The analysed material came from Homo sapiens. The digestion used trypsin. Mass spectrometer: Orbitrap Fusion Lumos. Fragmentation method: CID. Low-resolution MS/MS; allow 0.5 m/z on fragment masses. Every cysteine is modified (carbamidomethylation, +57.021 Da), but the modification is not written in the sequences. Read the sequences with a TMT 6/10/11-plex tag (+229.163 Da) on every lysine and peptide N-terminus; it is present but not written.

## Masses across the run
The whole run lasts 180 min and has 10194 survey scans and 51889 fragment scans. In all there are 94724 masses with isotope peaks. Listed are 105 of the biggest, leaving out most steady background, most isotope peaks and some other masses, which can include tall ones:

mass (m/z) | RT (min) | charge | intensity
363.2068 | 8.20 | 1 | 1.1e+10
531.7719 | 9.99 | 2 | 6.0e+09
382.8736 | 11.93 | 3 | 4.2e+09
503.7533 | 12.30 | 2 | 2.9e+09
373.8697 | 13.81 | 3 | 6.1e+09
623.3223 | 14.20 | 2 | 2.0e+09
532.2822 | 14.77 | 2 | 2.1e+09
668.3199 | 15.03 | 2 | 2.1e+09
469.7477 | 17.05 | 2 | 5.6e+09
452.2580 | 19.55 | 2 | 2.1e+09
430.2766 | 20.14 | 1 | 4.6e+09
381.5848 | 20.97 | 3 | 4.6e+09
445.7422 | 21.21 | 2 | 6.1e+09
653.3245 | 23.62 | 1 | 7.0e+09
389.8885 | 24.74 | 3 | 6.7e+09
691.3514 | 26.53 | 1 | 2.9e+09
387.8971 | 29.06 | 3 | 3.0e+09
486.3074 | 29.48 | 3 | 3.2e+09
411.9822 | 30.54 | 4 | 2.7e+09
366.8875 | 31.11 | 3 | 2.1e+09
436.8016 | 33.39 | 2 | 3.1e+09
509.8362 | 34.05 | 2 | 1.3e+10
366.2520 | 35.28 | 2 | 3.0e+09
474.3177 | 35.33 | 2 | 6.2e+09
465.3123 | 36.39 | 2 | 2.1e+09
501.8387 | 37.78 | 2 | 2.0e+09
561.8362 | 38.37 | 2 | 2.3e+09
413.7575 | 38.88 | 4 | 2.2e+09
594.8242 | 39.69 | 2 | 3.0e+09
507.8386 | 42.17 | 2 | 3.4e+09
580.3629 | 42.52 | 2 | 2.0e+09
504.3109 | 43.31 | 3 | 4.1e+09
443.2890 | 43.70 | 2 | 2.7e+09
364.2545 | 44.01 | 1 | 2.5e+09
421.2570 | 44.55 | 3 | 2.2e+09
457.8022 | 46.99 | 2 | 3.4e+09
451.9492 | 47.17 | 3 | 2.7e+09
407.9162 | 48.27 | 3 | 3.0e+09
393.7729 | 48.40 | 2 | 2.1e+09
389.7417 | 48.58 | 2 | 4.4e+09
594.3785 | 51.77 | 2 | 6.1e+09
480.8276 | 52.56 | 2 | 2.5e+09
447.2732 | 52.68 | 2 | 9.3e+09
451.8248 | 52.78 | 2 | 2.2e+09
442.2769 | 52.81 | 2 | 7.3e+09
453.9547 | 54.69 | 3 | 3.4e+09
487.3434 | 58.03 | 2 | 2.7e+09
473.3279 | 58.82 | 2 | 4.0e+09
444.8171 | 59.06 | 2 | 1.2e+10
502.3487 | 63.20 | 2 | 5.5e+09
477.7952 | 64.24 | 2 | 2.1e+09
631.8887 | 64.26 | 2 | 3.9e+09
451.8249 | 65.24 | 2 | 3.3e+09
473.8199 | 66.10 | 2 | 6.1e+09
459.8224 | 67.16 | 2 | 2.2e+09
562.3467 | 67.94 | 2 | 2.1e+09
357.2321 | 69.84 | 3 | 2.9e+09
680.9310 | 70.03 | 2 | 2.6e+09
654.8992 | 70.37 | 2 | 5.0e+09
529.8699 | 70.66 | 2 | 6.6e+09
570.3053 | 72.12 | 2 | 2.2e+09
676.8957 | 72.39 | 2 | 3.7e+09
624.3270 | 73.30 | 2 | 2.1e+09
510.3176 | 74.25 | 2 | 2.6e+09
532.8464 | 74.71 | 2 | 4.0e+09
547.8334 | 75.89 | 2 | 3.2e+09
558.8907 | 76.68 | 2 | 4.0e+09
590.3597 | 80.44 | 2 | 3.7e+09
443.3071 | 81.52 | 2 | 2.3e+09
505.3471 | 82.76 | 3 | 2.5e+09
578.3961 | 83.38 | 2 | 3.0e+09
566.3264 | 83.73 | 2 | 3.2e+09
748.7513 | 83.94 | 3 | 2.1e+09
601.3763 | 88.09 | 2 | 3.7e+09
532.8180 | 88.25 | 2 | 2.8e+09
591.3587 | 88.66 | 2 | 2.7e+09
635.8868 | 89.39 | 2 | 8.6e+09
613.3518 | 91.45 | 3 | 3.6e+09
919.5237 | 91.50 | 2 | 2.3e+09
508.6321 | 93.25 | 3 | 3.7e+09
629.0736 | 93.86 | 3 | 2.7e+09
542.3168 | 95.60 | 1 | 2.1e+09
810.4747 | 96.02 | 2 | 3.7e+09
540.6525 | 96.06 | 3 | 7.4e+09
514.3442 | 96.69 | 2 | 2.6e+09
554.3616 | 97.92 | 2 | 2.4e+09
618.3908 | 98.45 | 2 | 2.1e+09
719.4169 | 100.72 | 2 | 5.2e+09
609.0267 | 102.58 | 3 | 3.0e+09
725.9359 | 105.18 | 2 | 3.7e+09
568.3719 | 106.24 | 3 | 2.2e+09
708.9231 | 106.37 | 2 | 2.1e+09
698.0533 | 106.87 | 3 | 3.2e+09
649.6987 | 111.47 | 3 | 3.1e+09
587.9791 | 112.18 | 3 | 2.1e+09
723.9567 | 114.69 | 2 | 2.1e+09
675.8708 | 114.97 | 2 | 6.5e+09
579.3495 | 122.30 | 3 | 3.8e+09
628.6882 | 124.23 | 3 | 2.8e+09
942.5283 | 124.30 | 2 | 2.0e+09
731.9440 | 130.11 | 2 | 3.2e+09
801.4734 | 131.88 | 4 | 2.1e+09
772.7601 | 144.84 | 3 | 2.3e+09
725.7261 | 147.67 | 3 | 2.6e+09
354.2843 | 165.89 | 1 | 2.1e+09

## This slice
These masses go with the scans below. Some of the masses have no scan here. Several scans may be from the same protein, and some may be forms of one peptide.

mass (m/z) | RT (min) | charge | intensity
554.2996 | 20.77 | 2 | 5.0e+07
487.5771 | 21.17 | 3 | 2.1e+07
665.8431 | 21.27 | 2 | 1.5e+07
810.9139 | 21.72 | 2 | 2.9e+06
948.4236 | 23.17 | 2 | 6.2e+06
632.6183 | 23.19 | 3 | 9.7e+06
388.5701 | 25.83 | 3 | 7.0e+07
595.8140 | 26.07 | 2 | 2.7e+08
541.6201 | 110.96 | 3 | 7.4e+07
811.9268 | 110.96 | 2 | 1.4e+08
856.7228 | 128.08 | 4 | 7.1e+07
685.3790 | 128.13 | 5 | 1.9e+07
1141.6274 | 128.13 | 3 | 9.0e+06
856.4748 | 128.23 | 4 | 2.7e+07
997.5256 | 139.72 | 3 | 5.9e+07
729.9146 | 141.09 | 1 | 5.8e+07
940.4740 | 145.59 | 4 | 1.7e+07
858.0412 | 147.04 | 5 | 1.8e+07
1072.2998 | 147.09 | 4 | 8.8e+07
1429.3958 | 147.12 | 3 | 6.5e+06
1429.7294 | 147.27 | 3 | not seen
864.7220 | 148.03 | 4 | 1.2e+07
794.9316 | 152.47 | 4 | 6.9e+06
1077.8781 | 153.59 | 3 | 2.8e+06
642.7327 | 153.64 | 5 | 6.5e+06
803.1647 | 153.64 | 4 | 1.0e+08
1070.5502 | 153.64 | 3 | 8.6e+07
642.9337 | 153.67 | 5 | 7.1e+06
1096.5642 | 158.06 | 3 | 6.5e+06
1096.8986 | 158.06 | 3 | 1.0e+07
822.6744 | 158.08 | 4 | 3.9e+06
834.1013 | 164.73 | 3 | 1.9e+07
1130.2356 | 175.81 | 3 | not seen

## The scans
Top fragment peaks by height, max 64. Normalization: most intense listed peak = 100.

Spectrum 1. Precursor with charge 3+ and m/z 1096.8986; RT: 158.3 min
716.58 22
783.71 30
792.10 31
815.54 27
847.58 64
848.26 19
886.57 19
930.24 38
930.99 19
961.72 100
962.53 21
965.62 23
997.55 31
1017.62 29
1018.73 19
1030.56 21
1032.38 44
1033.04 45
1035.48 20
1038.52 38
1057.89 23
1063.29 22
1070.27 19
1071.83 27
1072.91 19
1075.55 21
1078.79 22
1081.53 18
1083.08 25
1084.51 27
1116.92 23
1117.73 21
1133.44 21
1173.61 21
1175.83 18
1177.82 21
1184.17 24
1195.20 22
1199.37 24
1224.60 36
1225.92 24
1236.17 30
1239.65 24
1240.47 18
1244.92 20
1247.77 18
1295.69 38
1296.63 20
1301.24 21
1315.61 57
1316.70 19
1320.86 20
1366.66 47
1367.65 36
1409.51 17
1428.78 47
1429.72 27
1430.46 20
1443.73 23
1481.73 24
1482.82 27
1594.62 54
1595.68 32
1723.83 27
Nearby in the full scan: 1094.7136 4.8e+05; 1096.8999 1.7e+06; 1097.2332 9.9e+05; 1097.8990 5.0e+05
Call: QLTSGVAMAQVLHQIDAAWFNESWLSR at M+1 [probable]
Assignments:
b16++: 961.72
b14++: 847.58
y23++ or b11: 1315.61
b12: 1428.78
y11: 1366.66
b18++: 1033.04
y10: 1295.69
y15++: 930.24
y8: 1038.52
y11 isotope: 1367.65
y9: 1224.60
b13++: 783.71
b8: 1017.62
b12 isotope: 1429.72
y12 isotope: 1482.82
b6: 815.54
b20++: 1199.37
y12: 1481.73
b5: 716.58
b22++: 1320.86
y10 isotope: 1296.63
b7: 886.57
b8 isotope: 1018.73
y25++: 1409.51

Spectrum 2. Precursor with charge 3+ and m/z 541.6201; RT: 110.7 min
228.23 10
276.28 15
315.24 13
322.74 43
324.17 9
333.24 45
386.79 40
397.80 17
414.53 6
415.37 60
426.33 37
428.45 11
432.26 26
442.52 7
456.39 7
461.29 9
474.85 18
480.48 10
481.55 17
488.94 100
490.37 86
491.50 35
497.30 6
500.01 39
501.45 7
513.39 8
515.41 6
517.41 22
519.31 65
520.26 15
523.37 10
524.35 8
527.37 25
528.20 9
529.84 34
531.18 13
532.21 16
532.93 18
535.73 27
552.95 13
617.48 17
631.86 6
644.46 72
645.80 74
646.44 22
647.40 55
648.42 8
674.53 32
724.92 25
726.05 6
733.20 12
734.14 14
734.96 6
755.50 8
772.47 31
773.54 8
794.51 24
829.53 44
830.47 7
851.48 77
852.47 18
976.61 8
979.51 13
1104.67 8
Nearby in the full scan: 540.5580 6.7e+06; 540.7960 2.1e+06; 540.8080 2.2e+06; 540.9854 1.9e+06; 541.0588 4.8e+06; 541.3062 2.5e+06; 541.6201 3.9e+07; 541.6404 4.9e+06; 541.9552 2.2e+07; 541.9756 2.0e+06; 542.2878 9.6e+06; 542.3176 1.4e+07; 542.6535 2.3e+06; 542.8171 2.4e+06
Call: DSIVQGFQWGTR [confident]
Assignments:
b7++: 488.94
y8++: 490.37
y7: 851.48
b9++: 645.80
b4: 644.46
y4: 519.31
b6++: 415.37
y5: 647.40
y3: 333.24
b6: 829.53
y7++: 426.33
b10++: 674.53
b5: 772.47
precursor-H2O+++: 535.73
b2: 432.26
b11++: 724.92
b3-H2O: 527.37
y6: 794.51
a3: 517.41
y7 isotope: 852.47
y6++: 397.80
y2: 276.28
y4 isotope: 520.26
y3-H2O: 315.24
y8: 979.51
b8++: 552.95
b3-H2O isotope: 528.20
b7: 976.61
y5 isotope: 648.42
b5-NH3: 755.50
b8: 1104.67
b5 isotope: 773.54
b6 isotope: 830.47
y4-H2O: 501.45

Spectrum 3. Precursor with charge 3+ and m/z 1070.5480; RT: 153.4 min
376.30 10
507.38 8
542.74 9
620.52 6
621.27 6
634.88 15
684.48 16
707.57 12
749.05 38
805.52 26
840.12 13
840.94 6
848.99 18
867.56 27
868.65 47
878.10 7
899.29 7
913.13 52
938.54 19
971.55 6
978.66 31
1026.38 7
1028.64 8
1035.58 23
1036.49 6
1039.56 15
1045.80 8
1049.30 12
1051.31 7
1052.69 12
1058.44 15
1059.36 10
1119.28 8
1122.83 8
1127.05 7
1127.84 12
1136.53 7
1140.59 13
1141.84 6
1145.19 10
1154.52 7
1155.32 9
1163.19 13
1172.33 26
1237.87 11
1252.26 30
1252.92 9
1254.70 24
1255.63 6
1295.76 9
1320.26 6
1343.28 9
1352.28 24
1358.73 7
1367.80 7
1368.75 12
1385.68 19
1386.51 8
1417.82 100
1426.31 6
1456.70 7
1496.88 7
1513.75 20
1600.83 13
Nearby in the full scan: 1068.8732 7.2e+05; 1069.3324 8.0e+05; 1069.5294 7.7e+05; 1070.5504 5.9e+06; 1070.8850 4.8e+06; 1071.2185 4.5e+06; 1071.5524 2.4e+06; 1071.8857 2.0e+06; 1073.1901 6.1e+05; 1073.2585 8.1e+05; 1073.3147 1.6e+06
Call: FEALAAHDALVELSGAMNTTACSLMK [confident]
Assignments:
b16++: 913.13
b15-H2O++: 868.65
b12++: 749.05
b17++: 978.66
b22++: 1252.26
y5: 867.56
b21++: 1172.33
b13++: 805.52
b24++: 1352.28
y9: 1254.70
b18++: 1035.58
y12: 1513.75
y6: 938.54
y10: 1385.68
b11++: 684.48
b10++: 634.88
y7: 1039.56
b21-H2O++: 1163.19
y8: 1140.59
y13: 1600.83
b14-H2O++: 840.12
y4: 707.57
y10-NH3: 1368.75
b20-H2O++: 1127.84
y1: 376.30
b24-H2O++: 1343.28
b23++: 1295.76
b8++: 542.74
y2: 507.38
y10 isotope: 1386.51
b11: 1367.80
b12: 1496.88
y11: 1456.70
b20++: 1136.53
y16++: 971.55
y3: 620.52
y9 isotope: 1255.63

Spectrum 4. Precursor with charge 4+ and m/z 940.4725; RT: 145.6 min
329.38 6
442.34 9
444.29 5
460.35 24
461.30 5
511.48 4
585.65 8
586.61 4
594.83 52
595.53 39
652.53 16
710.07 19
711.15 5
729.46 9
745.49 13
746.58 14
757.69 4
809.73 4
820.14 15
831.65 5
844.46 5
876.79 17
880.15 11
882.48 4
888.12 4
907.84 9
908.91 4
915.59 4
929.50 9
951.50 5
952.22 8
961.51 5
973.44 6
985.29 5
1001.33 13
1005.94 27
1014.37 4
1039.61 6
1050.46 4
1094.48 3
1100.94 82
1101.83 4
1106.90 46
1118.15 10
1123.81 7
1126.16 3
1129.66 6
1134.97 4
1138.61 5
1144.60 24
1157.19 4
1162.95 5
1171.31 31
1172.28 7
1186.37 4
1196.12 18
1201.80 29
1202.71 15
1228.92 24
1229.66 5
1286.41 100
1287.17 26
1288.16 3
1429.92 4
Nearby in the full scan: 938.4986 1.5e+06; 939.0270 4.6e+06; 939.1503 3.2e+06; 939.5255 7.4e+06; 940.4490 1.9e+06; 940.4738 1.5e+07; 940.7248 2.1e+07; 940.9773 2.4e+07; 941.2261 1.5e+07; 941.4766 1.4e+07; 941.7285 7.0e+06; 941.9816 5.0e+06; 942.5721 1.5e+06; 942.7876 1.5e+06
Call: no confident match

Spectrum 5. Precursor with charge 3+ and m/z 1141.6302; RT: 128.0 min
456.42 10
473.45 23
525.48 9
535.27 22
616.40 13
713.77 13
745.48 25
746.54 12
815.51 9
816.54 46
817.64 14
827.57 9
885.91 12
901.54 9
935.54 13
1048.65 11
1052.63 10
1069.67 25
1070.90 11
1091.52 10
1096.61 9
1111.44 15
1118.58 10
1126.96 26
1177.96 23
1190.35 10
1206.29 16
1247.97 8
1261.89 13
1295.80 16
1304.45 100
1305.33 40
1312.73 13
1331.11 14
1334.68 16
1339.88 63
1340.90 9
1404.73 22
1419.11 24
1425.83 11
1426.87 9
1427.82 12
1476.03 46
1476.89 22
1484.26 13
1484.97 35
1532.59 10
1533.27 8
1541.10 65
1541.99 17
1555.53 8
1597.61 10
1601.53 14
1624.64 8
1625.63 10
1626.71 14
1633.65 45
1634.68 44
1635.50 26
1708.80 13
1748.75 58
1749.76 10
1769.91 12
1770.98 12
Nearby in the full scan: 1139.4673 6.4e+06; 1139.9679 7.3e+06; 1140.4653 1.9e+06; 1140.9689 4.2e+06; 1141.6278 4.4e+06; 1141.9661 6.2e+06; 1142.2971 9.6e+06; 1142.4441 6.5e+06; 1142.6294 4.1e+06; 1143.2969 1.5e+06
Call: ILCEAPVESVVQVSGTVISRPAGQENPK [confident]
Assignments:
y23++: 1304.45
y27++: 1541.10
y24++: 1339.88
b5: 816.54
b26++: 1476.03
y8: 1069.67
b4: 745.48
b25++: 1419.11
b20++: 1177.96
y2: 473.45
y25++: 1404.73
y21++: 1206.29
b5 isotope: 817.64
y26++: 1484.26
b3: 616.40
y10: 1312.73
b22++: 1261.89
b4 isotope: 746.54
y15++: 885.91
y15 isotope: 1770.98
y15: 1769.91
y11: 1425.83
y18++: 1048.65
b2: 456.42
y8-NH3: 1052.63
y6: 901.54
y5-NH3 or b13++: 827.57

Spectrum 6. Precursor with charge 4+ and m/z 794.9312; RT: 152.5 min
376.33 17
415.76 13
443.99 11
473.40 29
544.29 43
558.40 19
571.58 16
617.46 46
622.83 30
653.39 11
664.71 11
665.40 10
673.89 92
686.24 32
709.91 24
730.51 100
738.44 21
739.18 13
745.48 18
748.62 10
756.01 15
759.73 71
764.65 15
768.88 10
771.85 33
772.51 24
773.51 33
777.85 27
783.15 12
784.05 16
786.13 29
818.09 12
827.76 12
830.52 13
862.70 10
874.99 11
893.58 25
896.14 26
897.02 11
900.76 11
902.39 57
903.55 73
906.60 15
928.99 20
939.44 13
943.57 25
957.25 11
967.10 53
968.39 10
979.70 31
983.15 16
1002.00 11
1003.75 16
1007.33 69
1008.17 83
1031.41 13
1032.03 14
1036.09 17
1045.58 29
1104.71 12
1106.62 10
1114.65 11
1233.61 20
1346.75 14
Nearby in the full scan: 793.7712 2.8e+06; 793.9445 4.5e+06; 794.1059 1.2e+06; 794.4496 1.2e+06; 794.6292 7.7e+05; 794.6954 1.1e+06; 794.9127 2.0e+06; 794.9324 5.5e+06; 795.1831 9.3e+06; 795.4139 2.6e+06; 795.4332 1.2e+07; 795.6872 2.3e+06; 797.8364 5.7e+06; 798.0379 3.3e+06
Call: ETAIELGYLTAEQFDEWVKPK with a sodium ion in place of a proton (+21.982 Da); the site is not settled [probable]
Assignments:
b15++: 967.10
b5: 773.51
b12++: 771.85
y12++: 979.70
y2: 473.40
y10++: 893.58
b7: 943.57
y11++: 928.99
y5++: 558.40
y13++: 1036.09
y1: 376.33
y15+++: 764.65
y3: 830.52
b16++: 1031.41
y9++: 818.09
b8: 1106.62

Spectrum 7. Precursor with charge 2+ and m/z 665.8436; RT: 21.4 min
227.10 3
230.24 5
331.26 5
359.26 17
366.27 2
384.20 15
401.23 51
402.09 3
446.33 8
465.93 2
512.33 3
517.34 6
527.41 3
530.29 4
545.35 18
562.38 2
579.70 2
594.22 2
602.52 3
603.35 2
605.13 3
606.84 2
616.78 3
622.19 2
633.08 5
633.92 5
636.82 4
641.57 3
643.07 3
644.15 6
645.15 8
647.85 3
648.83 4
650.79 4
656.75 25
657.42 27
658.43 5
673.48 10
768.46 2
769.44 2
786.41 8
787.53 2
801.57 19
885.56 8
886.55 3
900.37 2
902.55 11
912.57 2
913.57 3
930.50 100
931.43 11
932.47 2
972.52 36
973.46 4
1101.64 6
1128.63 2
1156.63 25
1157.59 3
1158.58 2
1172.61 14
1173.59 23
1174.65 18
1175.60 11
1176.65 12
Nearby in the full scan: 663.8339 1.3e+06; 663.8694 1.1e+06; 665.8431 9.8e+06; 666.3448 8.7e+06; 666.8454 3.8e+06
Call: ESVQQEPER [confident]
Assignments:
b6: 930.50
y3: 401.23
y8: 972.52
b8: 1156.63
precursor-H2O++: 656.75
b5: 801.57
b3: 545.35
b1: 359.26
y3-NH3: 384.20
a6: 902.55
b6 isotope: 931.43
b4: 673.48
y6: 786.41
y7: 885.56
b2: 446.33
a3: 517.34
a1: 331.26
y8 isotope: 973.46
y4: 530.29
b6-NH3: 913.57
b8 isotope: 1157.59
y3 isotope: 402.09
b3-H2O: 527.41
y4-H2O: 512.33
y7 isotope: 886.55
y6 isotope: 787.53
y6-NH3: 769.44
y6-H2O: 768.46
b6-H2O: 912.57
a8: 1128.63

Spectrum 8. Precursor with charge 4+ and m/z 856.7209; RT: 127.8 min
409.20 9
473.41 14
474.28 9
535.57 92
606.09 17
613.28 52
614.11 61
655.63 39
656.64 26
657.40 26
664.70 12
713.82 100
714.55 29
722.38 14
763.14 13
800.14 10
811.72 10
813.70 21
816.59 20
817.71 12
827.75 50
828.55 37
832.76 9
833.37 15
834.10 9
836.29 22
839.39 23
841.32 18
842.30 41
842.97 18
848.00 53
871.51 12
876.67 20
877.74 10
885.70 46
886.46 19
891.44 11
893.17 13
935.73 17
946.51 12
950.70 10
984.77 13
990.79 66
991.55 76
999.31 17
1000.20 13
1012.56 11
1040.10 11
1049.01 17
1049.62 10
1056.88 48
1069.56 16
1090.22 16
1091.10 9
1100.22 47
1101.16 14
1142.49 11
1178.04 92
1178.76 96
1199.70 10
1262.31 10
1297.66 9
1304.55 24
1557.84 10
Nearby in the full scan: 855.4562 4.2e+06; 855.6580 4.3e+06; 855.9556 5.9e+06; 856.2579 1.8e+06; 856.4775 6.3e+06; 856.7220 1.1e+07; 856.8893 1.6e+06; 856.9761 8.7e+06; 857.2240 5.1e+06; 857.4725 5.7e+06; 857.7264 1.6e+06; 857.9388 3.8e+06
Relative to scan 5, the neutral mass is about 0.99 Da heavier. The peaks in common include scan 5's b5, b20++, b22++, y2, y8, y15++ and y18++.
Call: ILCEAPVESVVQ[Deamidated]VSGTVISRPAGQENPK [possible]
Assignments:
y11++ or b11++: 713.82
y8++: 535.57
b20++: 1178.04
y9++: 613.28
b18++: 1056.88
b19++: 1100.22
y15++: 885.70
y14++: 842.30
y13++: 813.70
b5: 816.59
y15-H2O++: 876.67
y18++: 1049.01
y8: 1069.56
y2: 473.41
y12++: 763.14
b5 isotope: 817.71
b14++: 871.51
b7: 1012.56
y20++: 1142.49
b16++: 950.70
b22++: 1262.31

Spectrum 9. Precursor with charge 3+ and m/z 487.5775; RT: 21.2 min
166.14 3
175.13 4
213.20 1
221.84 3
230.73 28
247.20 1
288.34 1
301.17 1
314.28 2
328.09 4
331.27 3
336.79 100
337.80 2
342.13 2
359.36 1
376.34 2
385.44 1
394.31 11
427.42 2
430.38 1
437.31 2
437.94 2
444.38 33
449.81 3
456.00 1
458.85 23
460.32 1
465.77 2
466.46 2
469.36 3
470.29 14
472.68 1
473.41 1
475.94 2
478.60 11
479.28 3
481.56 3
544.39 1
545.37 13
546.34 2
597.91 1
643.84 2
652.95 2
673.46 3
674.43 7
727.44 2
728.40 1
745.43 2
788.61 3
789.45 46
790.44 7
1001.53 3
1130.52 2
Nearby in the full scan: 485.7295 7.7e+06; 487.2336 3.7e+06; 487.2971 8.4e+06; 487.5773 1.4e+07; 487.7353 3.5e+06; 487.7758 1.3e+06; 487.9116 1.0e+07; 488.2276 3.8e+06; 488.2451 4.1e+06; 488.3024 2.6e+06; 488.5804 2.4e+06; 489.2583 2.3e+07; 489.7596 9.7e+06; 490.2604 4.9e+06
Call: TVDEDPDERR [confident]
Assignments:
y5++: 336.79
b5: 789.45
y3++: 230.73
y7++: 458.85
b3: 545.37
y6++: 394.31
b5 isotope: 790.44
b4: 674.43
y1: 175.13
y7-H2O++: 449.81
b7: 1001.53
b9++: 643.84
b3 isotope: 546.34

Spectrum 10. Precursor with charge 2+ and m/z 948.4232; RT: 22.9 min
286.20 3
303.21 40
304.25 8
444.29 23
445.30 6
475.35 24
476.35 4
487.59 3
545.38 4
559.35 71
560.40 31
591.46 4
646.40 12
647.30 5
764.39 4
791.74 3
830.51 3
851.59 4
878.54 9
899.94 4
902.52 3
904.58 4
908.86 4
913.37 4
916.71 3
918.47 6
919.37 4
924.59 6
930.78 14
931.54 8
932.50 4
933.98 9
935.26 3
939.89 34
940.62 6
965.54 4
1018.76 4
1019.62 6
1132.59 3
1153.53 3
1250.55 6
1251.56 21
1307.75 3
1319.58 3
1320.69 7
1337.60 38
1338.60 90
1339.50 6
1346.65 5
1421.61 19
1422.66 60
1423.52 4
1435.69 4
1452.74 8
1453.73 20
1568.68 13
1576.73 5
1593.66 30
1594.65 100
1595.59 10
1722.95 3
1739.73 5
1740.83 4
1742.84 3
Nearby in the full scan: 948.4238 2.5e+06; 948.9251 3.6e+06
Call: VDDSPSTSGGSSDGDQR [confident]
Assignments:
b3: 559.35
y2: 303.21
y14: 1337.60
precursor-H2O++: 939.89
b3 isotope: 560.40
b15: 1593.66
y4: 475.35
b2: 444.29
b13: 1421.61
b4: 646.40
y9: 878.54
y15: 1452.74
b7: 931.54
y13: 1250.55
b2 isotope: 445.30
b15-NH3: 1576.73
b4 isotope: 647.30
y4 isotope: 476.35
y7: 764.39
b7 isotope: 932.50
y10: 965.54
b7-H2O: 913.37
y15-NH3: 1435.69
b6: 830.51
y2-NH3: 286.20
y14-H2O: 1319.58
b10: 1132.59
y12: 1153.53

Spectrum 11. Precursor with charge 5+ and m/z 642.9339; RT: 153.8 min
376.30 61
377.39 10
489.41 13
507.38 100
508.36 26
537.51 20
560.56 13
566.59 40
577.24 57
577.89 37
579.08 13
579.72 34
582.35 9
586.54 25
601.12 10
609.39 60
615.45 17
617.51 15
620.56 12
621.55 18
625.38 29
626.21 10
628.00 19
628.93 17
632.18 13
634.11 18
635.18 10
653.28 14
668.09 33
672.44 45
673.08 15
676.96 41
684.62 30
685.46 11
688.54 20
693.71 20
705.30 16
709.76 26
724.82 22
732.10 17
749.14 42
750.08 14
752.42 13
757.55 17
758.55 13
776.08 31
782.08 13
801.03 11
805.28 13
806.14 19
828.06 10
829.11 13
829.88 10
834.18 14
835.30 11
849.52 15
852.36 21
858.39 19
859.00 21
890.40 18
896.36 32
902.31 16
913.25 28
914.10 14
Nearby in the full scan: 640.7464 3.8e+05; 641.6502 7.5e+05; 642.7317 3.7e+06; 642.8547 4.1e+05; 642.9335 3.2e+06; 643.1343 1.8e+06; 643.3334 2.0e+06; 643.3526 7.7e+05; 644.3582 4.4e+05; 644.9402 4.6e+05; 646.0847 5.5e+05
Call: FEALAAHDALVELSGAMNTTACSLMK at M+1 [confident]
Assignments:
y2: 507.38
y1: 376.30
b3: 577.24
b4-H2O: 672.44
b12++: 749.14
b11++: 684.62
b16++ or y15-H2O++: 913.25
y2 isotope: 508.36
y3: 620.56
y13++: 801.03

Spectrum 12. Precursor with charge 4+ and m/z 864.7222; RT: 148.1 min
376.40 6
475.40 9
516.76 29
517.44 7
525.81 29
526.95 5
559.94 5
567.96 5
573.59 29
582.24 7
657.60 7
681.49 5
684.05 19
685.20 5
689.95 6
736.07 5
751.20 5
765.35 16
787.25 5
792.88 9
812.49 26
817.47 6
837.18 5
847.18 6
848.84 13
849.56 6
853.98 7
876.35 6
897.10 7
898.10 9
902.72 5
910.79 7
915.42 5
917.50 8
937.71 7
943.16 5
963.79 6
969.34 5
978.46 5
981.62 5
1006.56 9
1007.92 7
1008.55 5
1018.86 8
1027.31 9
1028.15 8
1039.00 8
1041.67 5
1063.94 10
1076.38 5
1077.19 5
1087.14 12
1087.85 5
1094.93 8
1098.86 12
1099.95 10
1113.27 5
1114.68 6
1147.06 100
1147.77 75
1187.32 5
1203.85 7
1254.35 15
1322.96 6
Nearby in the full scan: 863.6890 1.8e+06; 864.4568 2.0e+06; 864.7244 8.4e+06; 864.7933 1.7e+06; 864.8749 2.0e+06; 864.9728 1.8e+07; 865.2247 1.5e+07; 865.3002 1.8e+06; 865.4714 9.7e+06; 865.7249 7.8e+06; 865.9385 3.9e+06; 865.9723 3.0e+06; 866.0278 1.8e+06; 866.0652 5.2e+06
Call: LPGALMHTLPAAQMVITDLSAPEERPAALGR [confident]
Assignments:
y22++: 1147.06
b8++: 525.81
b6: 812.49
y13++: 684.05
y22+++: 765.35
y24++: 1254.35
y16++: 848.84
y21++: 1098.86
y29+++: 1006.56
b7++: 475.40
y17++: 898.10
y19++: 1027.31
b30+++: 1094.93
y23++: 1203.85
b16++: 937.71
y25++: 1322.96
b5: 681.49

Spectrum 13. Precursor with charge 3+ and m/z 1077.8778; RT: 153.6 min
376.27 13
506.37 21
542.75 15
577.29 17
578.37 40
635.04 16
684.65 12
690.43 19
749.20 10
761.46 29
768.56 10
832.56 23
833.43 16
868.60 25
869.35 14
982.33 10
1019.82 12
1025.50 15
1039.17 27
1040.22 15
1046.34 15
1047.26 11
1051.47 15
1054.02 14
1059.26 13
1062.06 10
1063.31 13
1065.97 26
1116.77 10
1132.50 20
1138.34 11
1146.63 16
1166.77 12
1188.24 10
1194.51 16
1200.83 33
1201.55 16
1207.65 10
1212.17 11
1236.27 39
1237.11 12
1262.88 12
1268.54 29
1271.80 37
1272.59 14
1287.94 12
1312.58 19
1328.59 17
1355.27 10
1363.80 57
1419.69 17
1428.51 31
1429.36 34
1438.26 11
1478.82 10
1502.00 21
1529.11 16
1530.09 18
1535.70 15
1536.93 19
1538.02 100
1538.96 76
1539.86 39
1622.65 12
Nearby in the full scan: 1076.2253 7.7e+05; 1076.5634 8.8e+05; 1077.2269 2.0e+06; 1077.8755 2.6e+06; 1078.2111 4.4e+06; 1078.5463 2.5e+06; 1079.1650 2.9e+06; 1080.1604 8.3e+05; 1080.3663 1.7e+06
Call: none found

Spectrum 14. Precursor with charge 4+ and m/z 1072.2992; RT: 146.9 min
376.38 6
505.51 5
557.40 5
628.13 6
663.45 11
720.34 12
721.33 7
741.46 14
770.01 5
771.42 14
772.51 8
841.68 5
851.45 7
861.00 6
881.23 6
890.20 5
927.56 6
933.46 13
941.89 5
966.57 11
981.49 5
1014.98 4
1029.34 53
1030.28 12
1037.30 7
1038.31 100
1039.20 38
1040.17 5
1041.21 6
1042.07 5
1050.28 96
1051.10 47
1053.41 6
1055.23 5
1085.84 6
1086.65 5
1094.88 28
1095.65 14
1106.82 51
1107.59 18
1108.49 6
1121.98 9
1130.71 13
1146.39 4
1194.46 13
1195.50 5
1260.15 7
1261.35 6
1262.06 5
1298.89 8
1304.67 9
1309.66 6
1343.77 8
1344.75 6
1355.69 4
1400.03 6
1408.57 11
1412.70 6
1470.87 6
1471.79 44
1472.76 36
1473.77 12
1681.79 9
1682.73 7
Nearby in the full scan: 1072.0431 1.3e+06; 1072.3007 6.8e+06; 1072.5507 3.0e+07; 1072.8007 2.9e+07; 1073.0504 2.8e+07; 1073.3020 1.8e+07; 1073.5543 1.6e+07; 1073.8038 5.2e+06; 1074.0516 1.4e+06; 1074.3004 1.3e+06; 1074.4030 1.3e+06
Call: IISLDPSDCLQPLSMQALPAQPESLCIVEMGGTEK [probable]
Assignments:
y17++: 1038.31
b17++: 1050.28
b18++: 1106.82
b11: 1471.79
b11 isotope: 1472.76
y18++: 1094.88
b5: 771.42
y20++: 1194.46
y5: 720.34
y4: 663.45
y24++: 1408.57
y13: 1681.79
b5 isotope: 772.51
b10: 1343.77
y13 isotope: 1682.73
y6: 851.45
y5 isotope: 721.33
y1: 376.38
a7: 927.56
b10 isotope: 1344.75

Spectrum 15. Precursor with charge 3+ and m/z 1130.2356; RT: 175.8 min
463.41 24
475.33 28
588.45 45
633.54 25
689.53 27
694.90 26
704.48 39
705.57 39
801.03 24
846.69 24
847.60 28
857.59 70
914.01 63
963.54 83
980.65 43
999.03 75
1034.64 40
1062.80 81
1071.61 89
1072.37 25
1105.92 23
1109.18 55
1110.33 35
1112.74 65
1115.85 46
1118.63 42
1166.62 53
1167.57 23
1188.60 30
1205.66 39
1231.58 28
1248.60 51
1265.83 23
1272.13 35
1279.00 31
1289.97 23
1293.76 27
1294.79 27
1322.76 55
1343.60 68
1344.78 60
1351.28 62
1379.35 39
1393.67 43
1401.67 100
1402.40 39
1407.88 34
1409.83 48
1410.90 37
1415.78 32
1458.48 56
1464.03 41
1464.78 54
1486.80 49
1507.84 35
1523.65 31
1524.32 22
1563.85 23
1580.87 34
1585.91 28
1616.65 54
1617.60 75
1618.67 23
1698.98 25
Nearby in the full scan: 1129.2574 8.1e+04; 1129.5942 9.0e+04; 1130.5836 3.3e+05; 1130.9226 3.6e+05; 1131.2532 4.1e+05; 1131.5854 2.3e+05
Call: QVVIALTGGELVYFEMDPSGQLNEYTER at M+1 [possible]
Assignments:
b12: 1409.83
y11 or b11-NH3: 1293.76

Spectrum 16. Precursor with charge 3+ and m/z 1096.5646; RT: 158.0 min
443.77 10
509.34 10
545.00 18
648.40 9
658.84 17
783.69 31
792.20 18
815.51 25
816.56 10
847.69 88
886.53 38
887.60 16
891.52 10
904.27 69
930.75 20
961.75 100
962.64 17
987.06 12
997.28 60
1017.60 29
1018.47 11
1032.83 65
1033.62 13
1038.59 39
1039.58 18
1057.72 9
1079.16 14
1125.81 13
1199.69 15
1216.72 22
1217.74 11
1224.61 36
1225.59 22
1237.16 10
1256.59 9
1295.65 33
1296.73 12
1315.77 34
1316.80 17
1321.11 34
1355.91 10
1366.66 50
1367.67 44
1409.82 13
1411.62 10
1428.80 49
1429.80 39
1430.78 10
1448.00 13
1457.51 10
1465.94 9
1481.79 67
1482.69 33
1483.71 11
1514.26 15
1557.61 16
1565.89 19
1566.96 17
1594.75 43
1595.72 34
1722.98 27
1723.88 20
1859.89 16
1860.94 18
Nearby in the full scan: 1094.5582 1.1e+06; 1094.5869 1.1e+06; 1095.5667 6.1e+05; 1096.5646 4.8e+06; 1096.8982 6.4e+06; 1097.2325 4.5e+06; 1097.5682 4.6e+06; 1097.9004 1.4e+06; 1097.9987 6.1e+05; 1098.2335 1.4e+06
Call: QLTSGVAMAQVLHQIDAAWFNESWLSR [confident]
Assignments:
b16++: 961.75
b14++: 847.69
b15++: 904.27
y12: 1481.79
b18++: 1032.83
b17++: 997.28
y11: 1366.66
b12: 1428.80
y11 isotope: 1367.67
y13: 1594.75
b12 isotope: 1429.80
y8: 1038.59
b7: 886.53
y9: 1224.61
b11: 1315.77
b22++: 1321.11
y13 isotope: 1595.72
y10: 1295.65
y12 isotope: 1482.69
b13++: 783.69
b8: 1017.60
y14: 1722.98
b6: 815.51
y9 isotope: 1225.59
b10: 1216.72
y15++: 930.75
y14 isotope: 1723.88
b13: 1565.89
y8 isotope: 1039.58
b9++: 545.00
y15 isotope: 1860.94
b11 isotope: 1316.80
b13 isotope: 1566.96
b26++: 1557.61
y15: 1859.89
b7 isotope: 887.60
b25++: 1514.26
b19++: 1125.81
y10 isotope: 1296.73
y16++: 987.06
b10 isotope: 1217.74
b8 isotope: 1018.47
b8++: 509.34
b6 isotope: 816.56
y7: 891.52
b7++: 443.77
b24++: 1457.51
y21++: 1237.16
y26++: 1465.94
b21++: 1256.59
y5: 648.40

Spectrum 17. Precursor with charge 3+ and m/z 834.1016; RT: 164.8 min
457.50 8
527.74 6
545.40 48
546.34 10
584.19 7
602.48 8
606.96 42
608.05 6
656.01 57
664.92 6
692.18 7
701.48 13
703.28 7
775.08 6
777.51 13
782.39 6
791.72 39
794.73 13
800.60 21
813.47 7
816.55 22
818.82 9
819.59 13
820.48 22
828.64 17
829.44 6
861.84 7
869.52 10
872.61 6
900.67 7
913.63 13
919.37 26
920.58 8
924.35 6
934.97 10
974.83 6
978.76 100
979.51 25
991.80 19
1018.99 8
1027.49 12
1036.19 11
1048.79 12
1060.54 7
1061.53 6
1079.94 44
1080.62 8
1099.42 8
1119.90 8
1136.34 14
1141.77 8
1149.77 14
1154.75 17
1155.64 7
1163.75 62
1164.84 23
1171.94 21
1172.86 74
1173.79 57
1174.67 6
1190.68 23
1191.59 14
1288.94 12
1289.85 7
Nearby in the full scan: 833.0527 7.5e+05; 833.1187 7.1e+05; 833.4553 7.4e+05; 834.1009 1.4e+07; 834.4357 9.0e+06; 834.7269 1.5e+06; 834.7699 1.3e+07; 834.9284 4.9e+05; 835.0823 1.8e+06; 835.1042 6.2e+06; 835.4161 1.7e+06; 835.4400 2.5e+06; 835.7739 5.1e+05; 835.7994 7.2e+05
Call: ISDGVVLFIDAAEGVMLNTER and a sodium ion in place of a proton (+21.982 Da), position not fixed by the fragments [probable]
Assignments:
y18++: 978.76
b20++: 1163.75
b10++: 656.01
b3: 545.40
y20++: 1079.94
b13++: 791.72
y11: 1190.68
b6: 800.60
b17++: 991.80
b20-H2O++: 1154.75
y11 isotope: 1191.59
y14++: 794.73
b7: 913.63
b5: 701.48
b18++: 1048.79
y19++: 1036.19
b3 isotope: 546.34
b15++: 869.52
b16++: 934.97
b4: 602.48
b19++: 1099.42
y16++: 900.67

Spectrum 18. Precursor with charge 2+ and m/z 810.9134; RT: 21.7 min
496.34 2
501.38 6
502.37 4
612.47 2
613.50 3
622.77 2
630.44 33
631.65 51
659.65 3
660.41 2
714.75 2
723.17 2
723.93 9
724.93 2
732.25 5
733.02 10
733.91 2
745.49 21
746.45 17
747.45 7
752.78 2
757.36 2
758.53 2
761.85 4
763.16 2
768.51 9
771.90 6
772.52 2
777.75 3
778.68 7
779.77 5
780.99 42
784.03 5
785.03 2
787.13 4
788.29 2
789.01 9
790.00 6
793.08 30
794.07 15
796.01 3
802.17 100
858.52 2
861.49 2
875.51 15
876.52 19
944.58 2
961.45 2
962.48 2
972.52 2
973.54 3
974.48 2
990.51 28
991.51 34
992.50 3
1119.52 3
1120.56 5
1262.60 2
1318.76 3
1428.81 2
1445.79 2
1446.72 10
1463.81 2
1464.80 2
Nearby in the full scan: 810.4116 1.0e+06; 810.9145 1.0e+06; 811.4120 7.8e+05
Call: EGSRTDDEVVQR at M+1 [confident]
Assignments:
y11++: 631.65
y5: 630.44
b7: 990.51
y6: 745.49
b6: 875.51
y4: 501.38
b8: 1119.52
b7-NH3: 973.54
y8: 961.45
b11: 1445.79
b6-NH3: 858.52
b7-H2O: 972.52
b7-NH3 isotope: 974.48

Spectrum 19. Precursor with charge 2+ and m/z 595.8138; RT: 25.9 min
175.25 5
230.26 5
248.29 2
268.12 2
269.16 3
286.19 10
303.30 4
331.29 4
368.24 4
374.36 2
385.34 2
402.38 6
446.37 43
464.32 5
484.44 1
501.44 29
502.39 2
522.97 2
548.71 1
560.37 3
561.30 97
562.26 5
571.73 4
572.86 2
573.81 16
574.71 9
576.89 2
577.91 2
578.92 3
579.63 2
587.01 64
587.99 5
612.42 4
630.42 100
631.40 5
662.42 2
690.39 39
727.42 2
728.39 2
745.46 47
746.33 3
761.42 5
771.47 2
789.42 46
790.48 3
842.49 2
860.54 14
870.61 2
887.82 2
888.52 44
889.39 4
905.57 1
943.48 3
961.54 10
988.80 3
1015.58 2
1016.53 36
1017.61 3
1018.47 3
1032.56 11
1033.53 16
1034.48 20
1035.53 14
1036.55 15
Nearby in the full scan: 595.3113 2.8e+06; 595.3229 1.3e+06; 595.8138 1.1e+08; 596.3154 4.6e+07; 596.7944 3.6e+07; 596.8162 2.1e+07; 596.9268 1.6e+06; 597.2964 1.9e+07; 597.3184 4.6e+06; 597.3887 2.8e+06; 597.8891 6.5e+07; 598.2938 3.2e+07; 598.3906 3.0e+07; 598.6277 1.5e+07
Call: TDDEVVQR [confident]
Assignments:
y5: 630.42
b3: 561.30
precursor-H2O++: 587.01
y6: 745.46
b5: 789.42
b6: 888.52
b2: 446.37
b4: 690.39
b7: 1016.53
y4: 501.44
y7: 860.54
y2-NH3: 286.19
y3: 402.38
y5 isotope: 631.40
y1: 175.25
b3 isotope: 562.26
a5: 761.42
y5-H2O: 612.42
b1: 331.29
b6 isotope: 889.39
b7 isotope: 1017.61
b5 isotope: 790.48
y6 isotope: 746.33
a4: 662.42
y6-H2O: 727.42
y7-H2O: 842.49
b5-H2O: 771.47
y3-NH3: 385.34
y4 isotope: 502.39

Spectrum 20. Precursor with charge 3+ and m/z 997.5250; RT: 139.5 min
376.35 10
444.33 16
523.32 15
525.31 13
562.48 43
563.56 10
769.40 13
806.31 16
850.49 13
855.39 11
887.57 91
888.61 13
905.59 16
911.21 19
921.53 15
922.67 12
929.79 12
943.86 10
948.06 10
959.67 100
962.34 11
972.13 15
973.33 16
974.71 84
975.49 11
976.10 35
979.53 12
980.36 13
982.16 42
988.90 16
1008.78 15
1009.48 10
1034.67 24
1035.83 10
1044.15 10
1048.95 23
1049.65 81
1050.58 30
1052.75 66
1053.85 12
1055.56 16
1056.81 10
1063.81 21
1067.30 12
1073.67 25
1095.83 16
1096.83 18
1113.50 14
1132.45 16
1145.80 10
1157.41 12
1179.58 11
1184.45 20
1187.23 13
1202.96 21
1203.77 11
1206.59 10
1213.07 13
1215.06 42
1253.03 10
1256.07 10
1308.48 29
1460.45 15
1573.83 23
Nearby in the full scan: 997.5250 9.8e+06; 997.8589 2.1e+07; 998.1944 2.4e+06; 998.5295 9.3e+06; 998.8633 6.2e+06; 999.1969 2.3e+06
Call: LASYWAQPQDALSQEVSPEVWK [confident]
Assignments:
b15++: 959.67
y5: 887.57
y6: 974.71
b7: 1049.65
b17++: 1052.75
y2: 562.48
b20++: 1215.06
b7 isotope: 1050.58
b21++: 1308.48
y7: 1073.67
b12: 1573.83
y8: 1202.96
y5++: 444.33
b6: 921.53
b5: 850.49
y5 isotope: 888.61
y8 isotope: 1203.77
b16++: 1009.48
y1: 376.35
y2 isotope: 563.56

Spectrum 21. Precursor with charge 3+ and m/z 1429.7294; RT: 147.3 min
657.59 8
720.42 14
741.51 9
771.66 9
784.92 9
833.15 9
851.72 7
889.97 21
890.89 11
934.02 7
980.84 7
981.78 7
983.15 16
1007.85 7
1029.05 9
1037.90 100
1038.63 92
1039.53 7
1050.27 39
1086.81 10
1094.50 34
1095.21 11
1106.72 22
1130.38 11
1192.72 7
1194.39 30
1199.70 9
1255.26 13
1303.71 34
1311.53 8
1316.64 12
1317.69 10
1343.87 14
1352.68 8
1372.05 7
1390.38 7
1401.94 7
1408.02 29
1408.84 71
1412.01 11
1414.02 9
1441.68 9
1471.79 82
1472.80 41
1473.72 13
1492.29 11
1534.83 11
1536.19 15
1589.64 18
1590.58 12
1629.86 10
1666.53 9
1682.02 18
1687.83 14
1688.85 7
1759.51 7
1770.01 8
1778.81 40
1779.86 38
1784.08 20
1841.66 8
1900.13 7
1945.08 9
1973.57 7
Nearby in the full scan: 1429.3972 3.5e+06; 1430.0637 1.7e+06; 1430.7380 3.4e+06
Call: IISLDPSDCLQPLSMQALPAQPESLCIVEMGGTEK at M+1 [unlikely]; else IISLDPSDCLQPLSMQ[Deamidated]ALPAQPESLCIVEMGGTEK [unlikely]; else IISLDPSDCLQPLSMQALPAQ[Deamidated]PESLCIVEMGGTEK [unlikely]; else IISLDPSDCLQ[Deamidated]PLSMQALPAQPESLCIVEMGGTEK [unlikely]
Assignments for the leading candidate:
y17++: 1037.90
b11: 1471.79
b11 isotope: 1472.80
y14: 1778.81
b17++: 1050.27
y14 isotope: 1779.86
y18++: 1094.50
y20++: 1194.39
b18++: 1106.72
y14++: 889.97
b30++: 1784.08
b13 or y13: 1682.02
b10: 1343.87
y5: 720.42
y19++: 1130.38
y12-H2O: 1534.83
y28++: 1666.53
b5: 771.66
y17-H2O++: 1029.05
y10: 1352.68
b15: 1900.13
y9: 1192.72

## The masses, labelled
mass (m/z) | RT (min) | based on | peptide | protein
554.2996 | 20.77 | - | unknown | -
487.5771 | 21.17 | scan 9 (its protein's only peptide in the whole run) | TVDEDPDERR | ATF7 (rests on one peptide)
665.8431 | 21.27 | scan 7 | ESVQQEPER | UBE2E2
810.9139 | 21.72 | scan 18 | EGSRTDDEVVQR at M+1 | HSP90B1
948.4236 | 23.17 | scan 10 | VDDSPSTSGGSSDGDQR | UBE2E2
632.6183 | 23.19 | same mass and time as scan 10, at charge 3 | VDDSPSTSGGSSDGDQR | UBE2E2
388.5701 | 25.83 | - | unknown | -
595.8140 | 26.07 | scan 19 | TDDEVVQR | HSP90B1
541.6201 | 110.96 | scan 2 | DSIVQGFQWGTR | EFTUD2
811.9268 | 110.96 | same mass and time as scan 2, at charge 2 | DSIVQGFQWGTR | EFTUD2
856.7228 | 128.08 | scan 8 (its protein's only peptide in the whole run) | ILCEAPVESVVQ[Deamidated]VSGTVISRPAGQENPK (uncertain) | DARS2, if the peptide is right (rests on one peptide)
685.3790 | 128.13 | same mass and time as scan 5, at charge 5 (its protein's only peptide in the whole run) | ILCEAPVESVVQVSGTVISRPAGQENPK | DARS2 (rests on one peptide)
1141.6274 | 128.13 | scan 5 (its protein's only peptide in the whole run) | ILCEAPVESVVQVSGTVISRPAGQENPK | DARS2 (rests on one peptide)
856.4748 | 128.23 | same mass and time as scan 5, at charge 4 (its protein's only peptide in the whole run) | ILCEAPVESVVQVSGTVISRPAGQENPK | DARS2 (rests on one peptide)
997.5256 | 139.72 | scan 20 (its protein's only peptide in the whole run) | LASYWAQPQDALSQEVSPEVWK | AGK (rests on one peptide)
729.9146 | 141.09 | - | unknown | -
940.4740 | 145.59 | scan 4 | unknown | -
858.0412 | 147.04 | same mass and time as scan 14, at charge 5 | IISLDPSDCLQPLSMQALPAQPESLCIVEMGGTEK | SF3B3
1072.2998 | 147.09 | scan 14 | IISLDPSDCLQPLSMQALPAQPESLCIVEMGGTEK | SF3B3
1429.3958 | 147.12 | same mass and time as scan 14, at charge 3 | IISLDPSDCLQPLSMQALPAQPESLCIVEMGGTEK | SF3B3
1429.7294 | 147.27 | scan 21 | IISLDPSDCLQPLSMQALPAQPESLCIVEMGGTEK at M+1 (modification uncertain) | SF3B3
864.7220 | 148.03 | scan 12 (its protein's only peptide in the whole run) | LPGALMHTLPAAQMVITDLSAPEERPAALGR | SLC67A1 (rests on one peptide)
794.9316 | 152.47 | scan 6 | ETAIELGYLTAEQFDEWVKPK and a sodium ion in place of a proton (+21.982 Da), position not fixed by the fragments | FH
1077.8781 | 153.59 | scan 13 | unknown | -
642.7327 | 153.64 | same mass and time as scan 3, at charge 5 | FEALAAHDALVELSGAMNTTACSLMK | FH
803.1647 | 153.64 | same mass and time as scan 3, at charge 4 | FEALAAHDALVELSGAMNTTACSLMK | FH
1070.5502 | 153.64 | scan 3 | FEALAAHDALVELSGAMNTTACSLMK | FH
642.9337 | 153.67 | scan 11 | FEALAAHDALVELSGAMNTTACSLMK at M+1 | FH
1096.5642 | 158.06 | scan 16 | QLTSGVAMAQVLHQIDAAWFNESWLSR | HOOK1
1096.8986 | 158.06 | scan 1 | QLTSGVAMAQVLHQIDAAWFNESWLSR at M+1 | HOOK1
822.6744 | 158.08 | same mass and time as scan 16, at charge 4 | QLTSGVAMAQVLHQIDAAWFNESWLSR | HOOK1
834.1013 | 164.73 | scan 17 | ISDGVVLFIDAAEGVMLNTER and a sodium ion in place of a proton (+21.982 Da), position not fixed by the fragments | EFTUD2
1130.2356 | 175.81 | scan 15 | QVVIALTGGELVYFEMDPSGQLNEYTER at M+1 (uncertain) | SF3B3, if the peptide is right

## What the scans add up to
- Scans 2 and 17: 2 peptides of 116 kDa U5 small nuclear ribonucleoprotein component (EFTUD2, Q15029). These scans cover residues 221-241 and 764-775 of its 972 residues.
- Scans 3, 6 and 11: 2 peptides of Fumarate hydratase, mitochondrial (FH, P07954). These scans cover residues 312-337 and 484-504 of its 510 residues.
- Scans 7 and 10: 2 peptides of Ubiquitin-conjugating enzyme E2 E2 (UBE2E2, Q96LR5). These scans cover residues 8-33 of its 201 residues.
- Scans 18 and 19: 2 peptides of Endoplasmin (HSP90B1, P14625). These scans cover residues 40-51 of its 803 residues.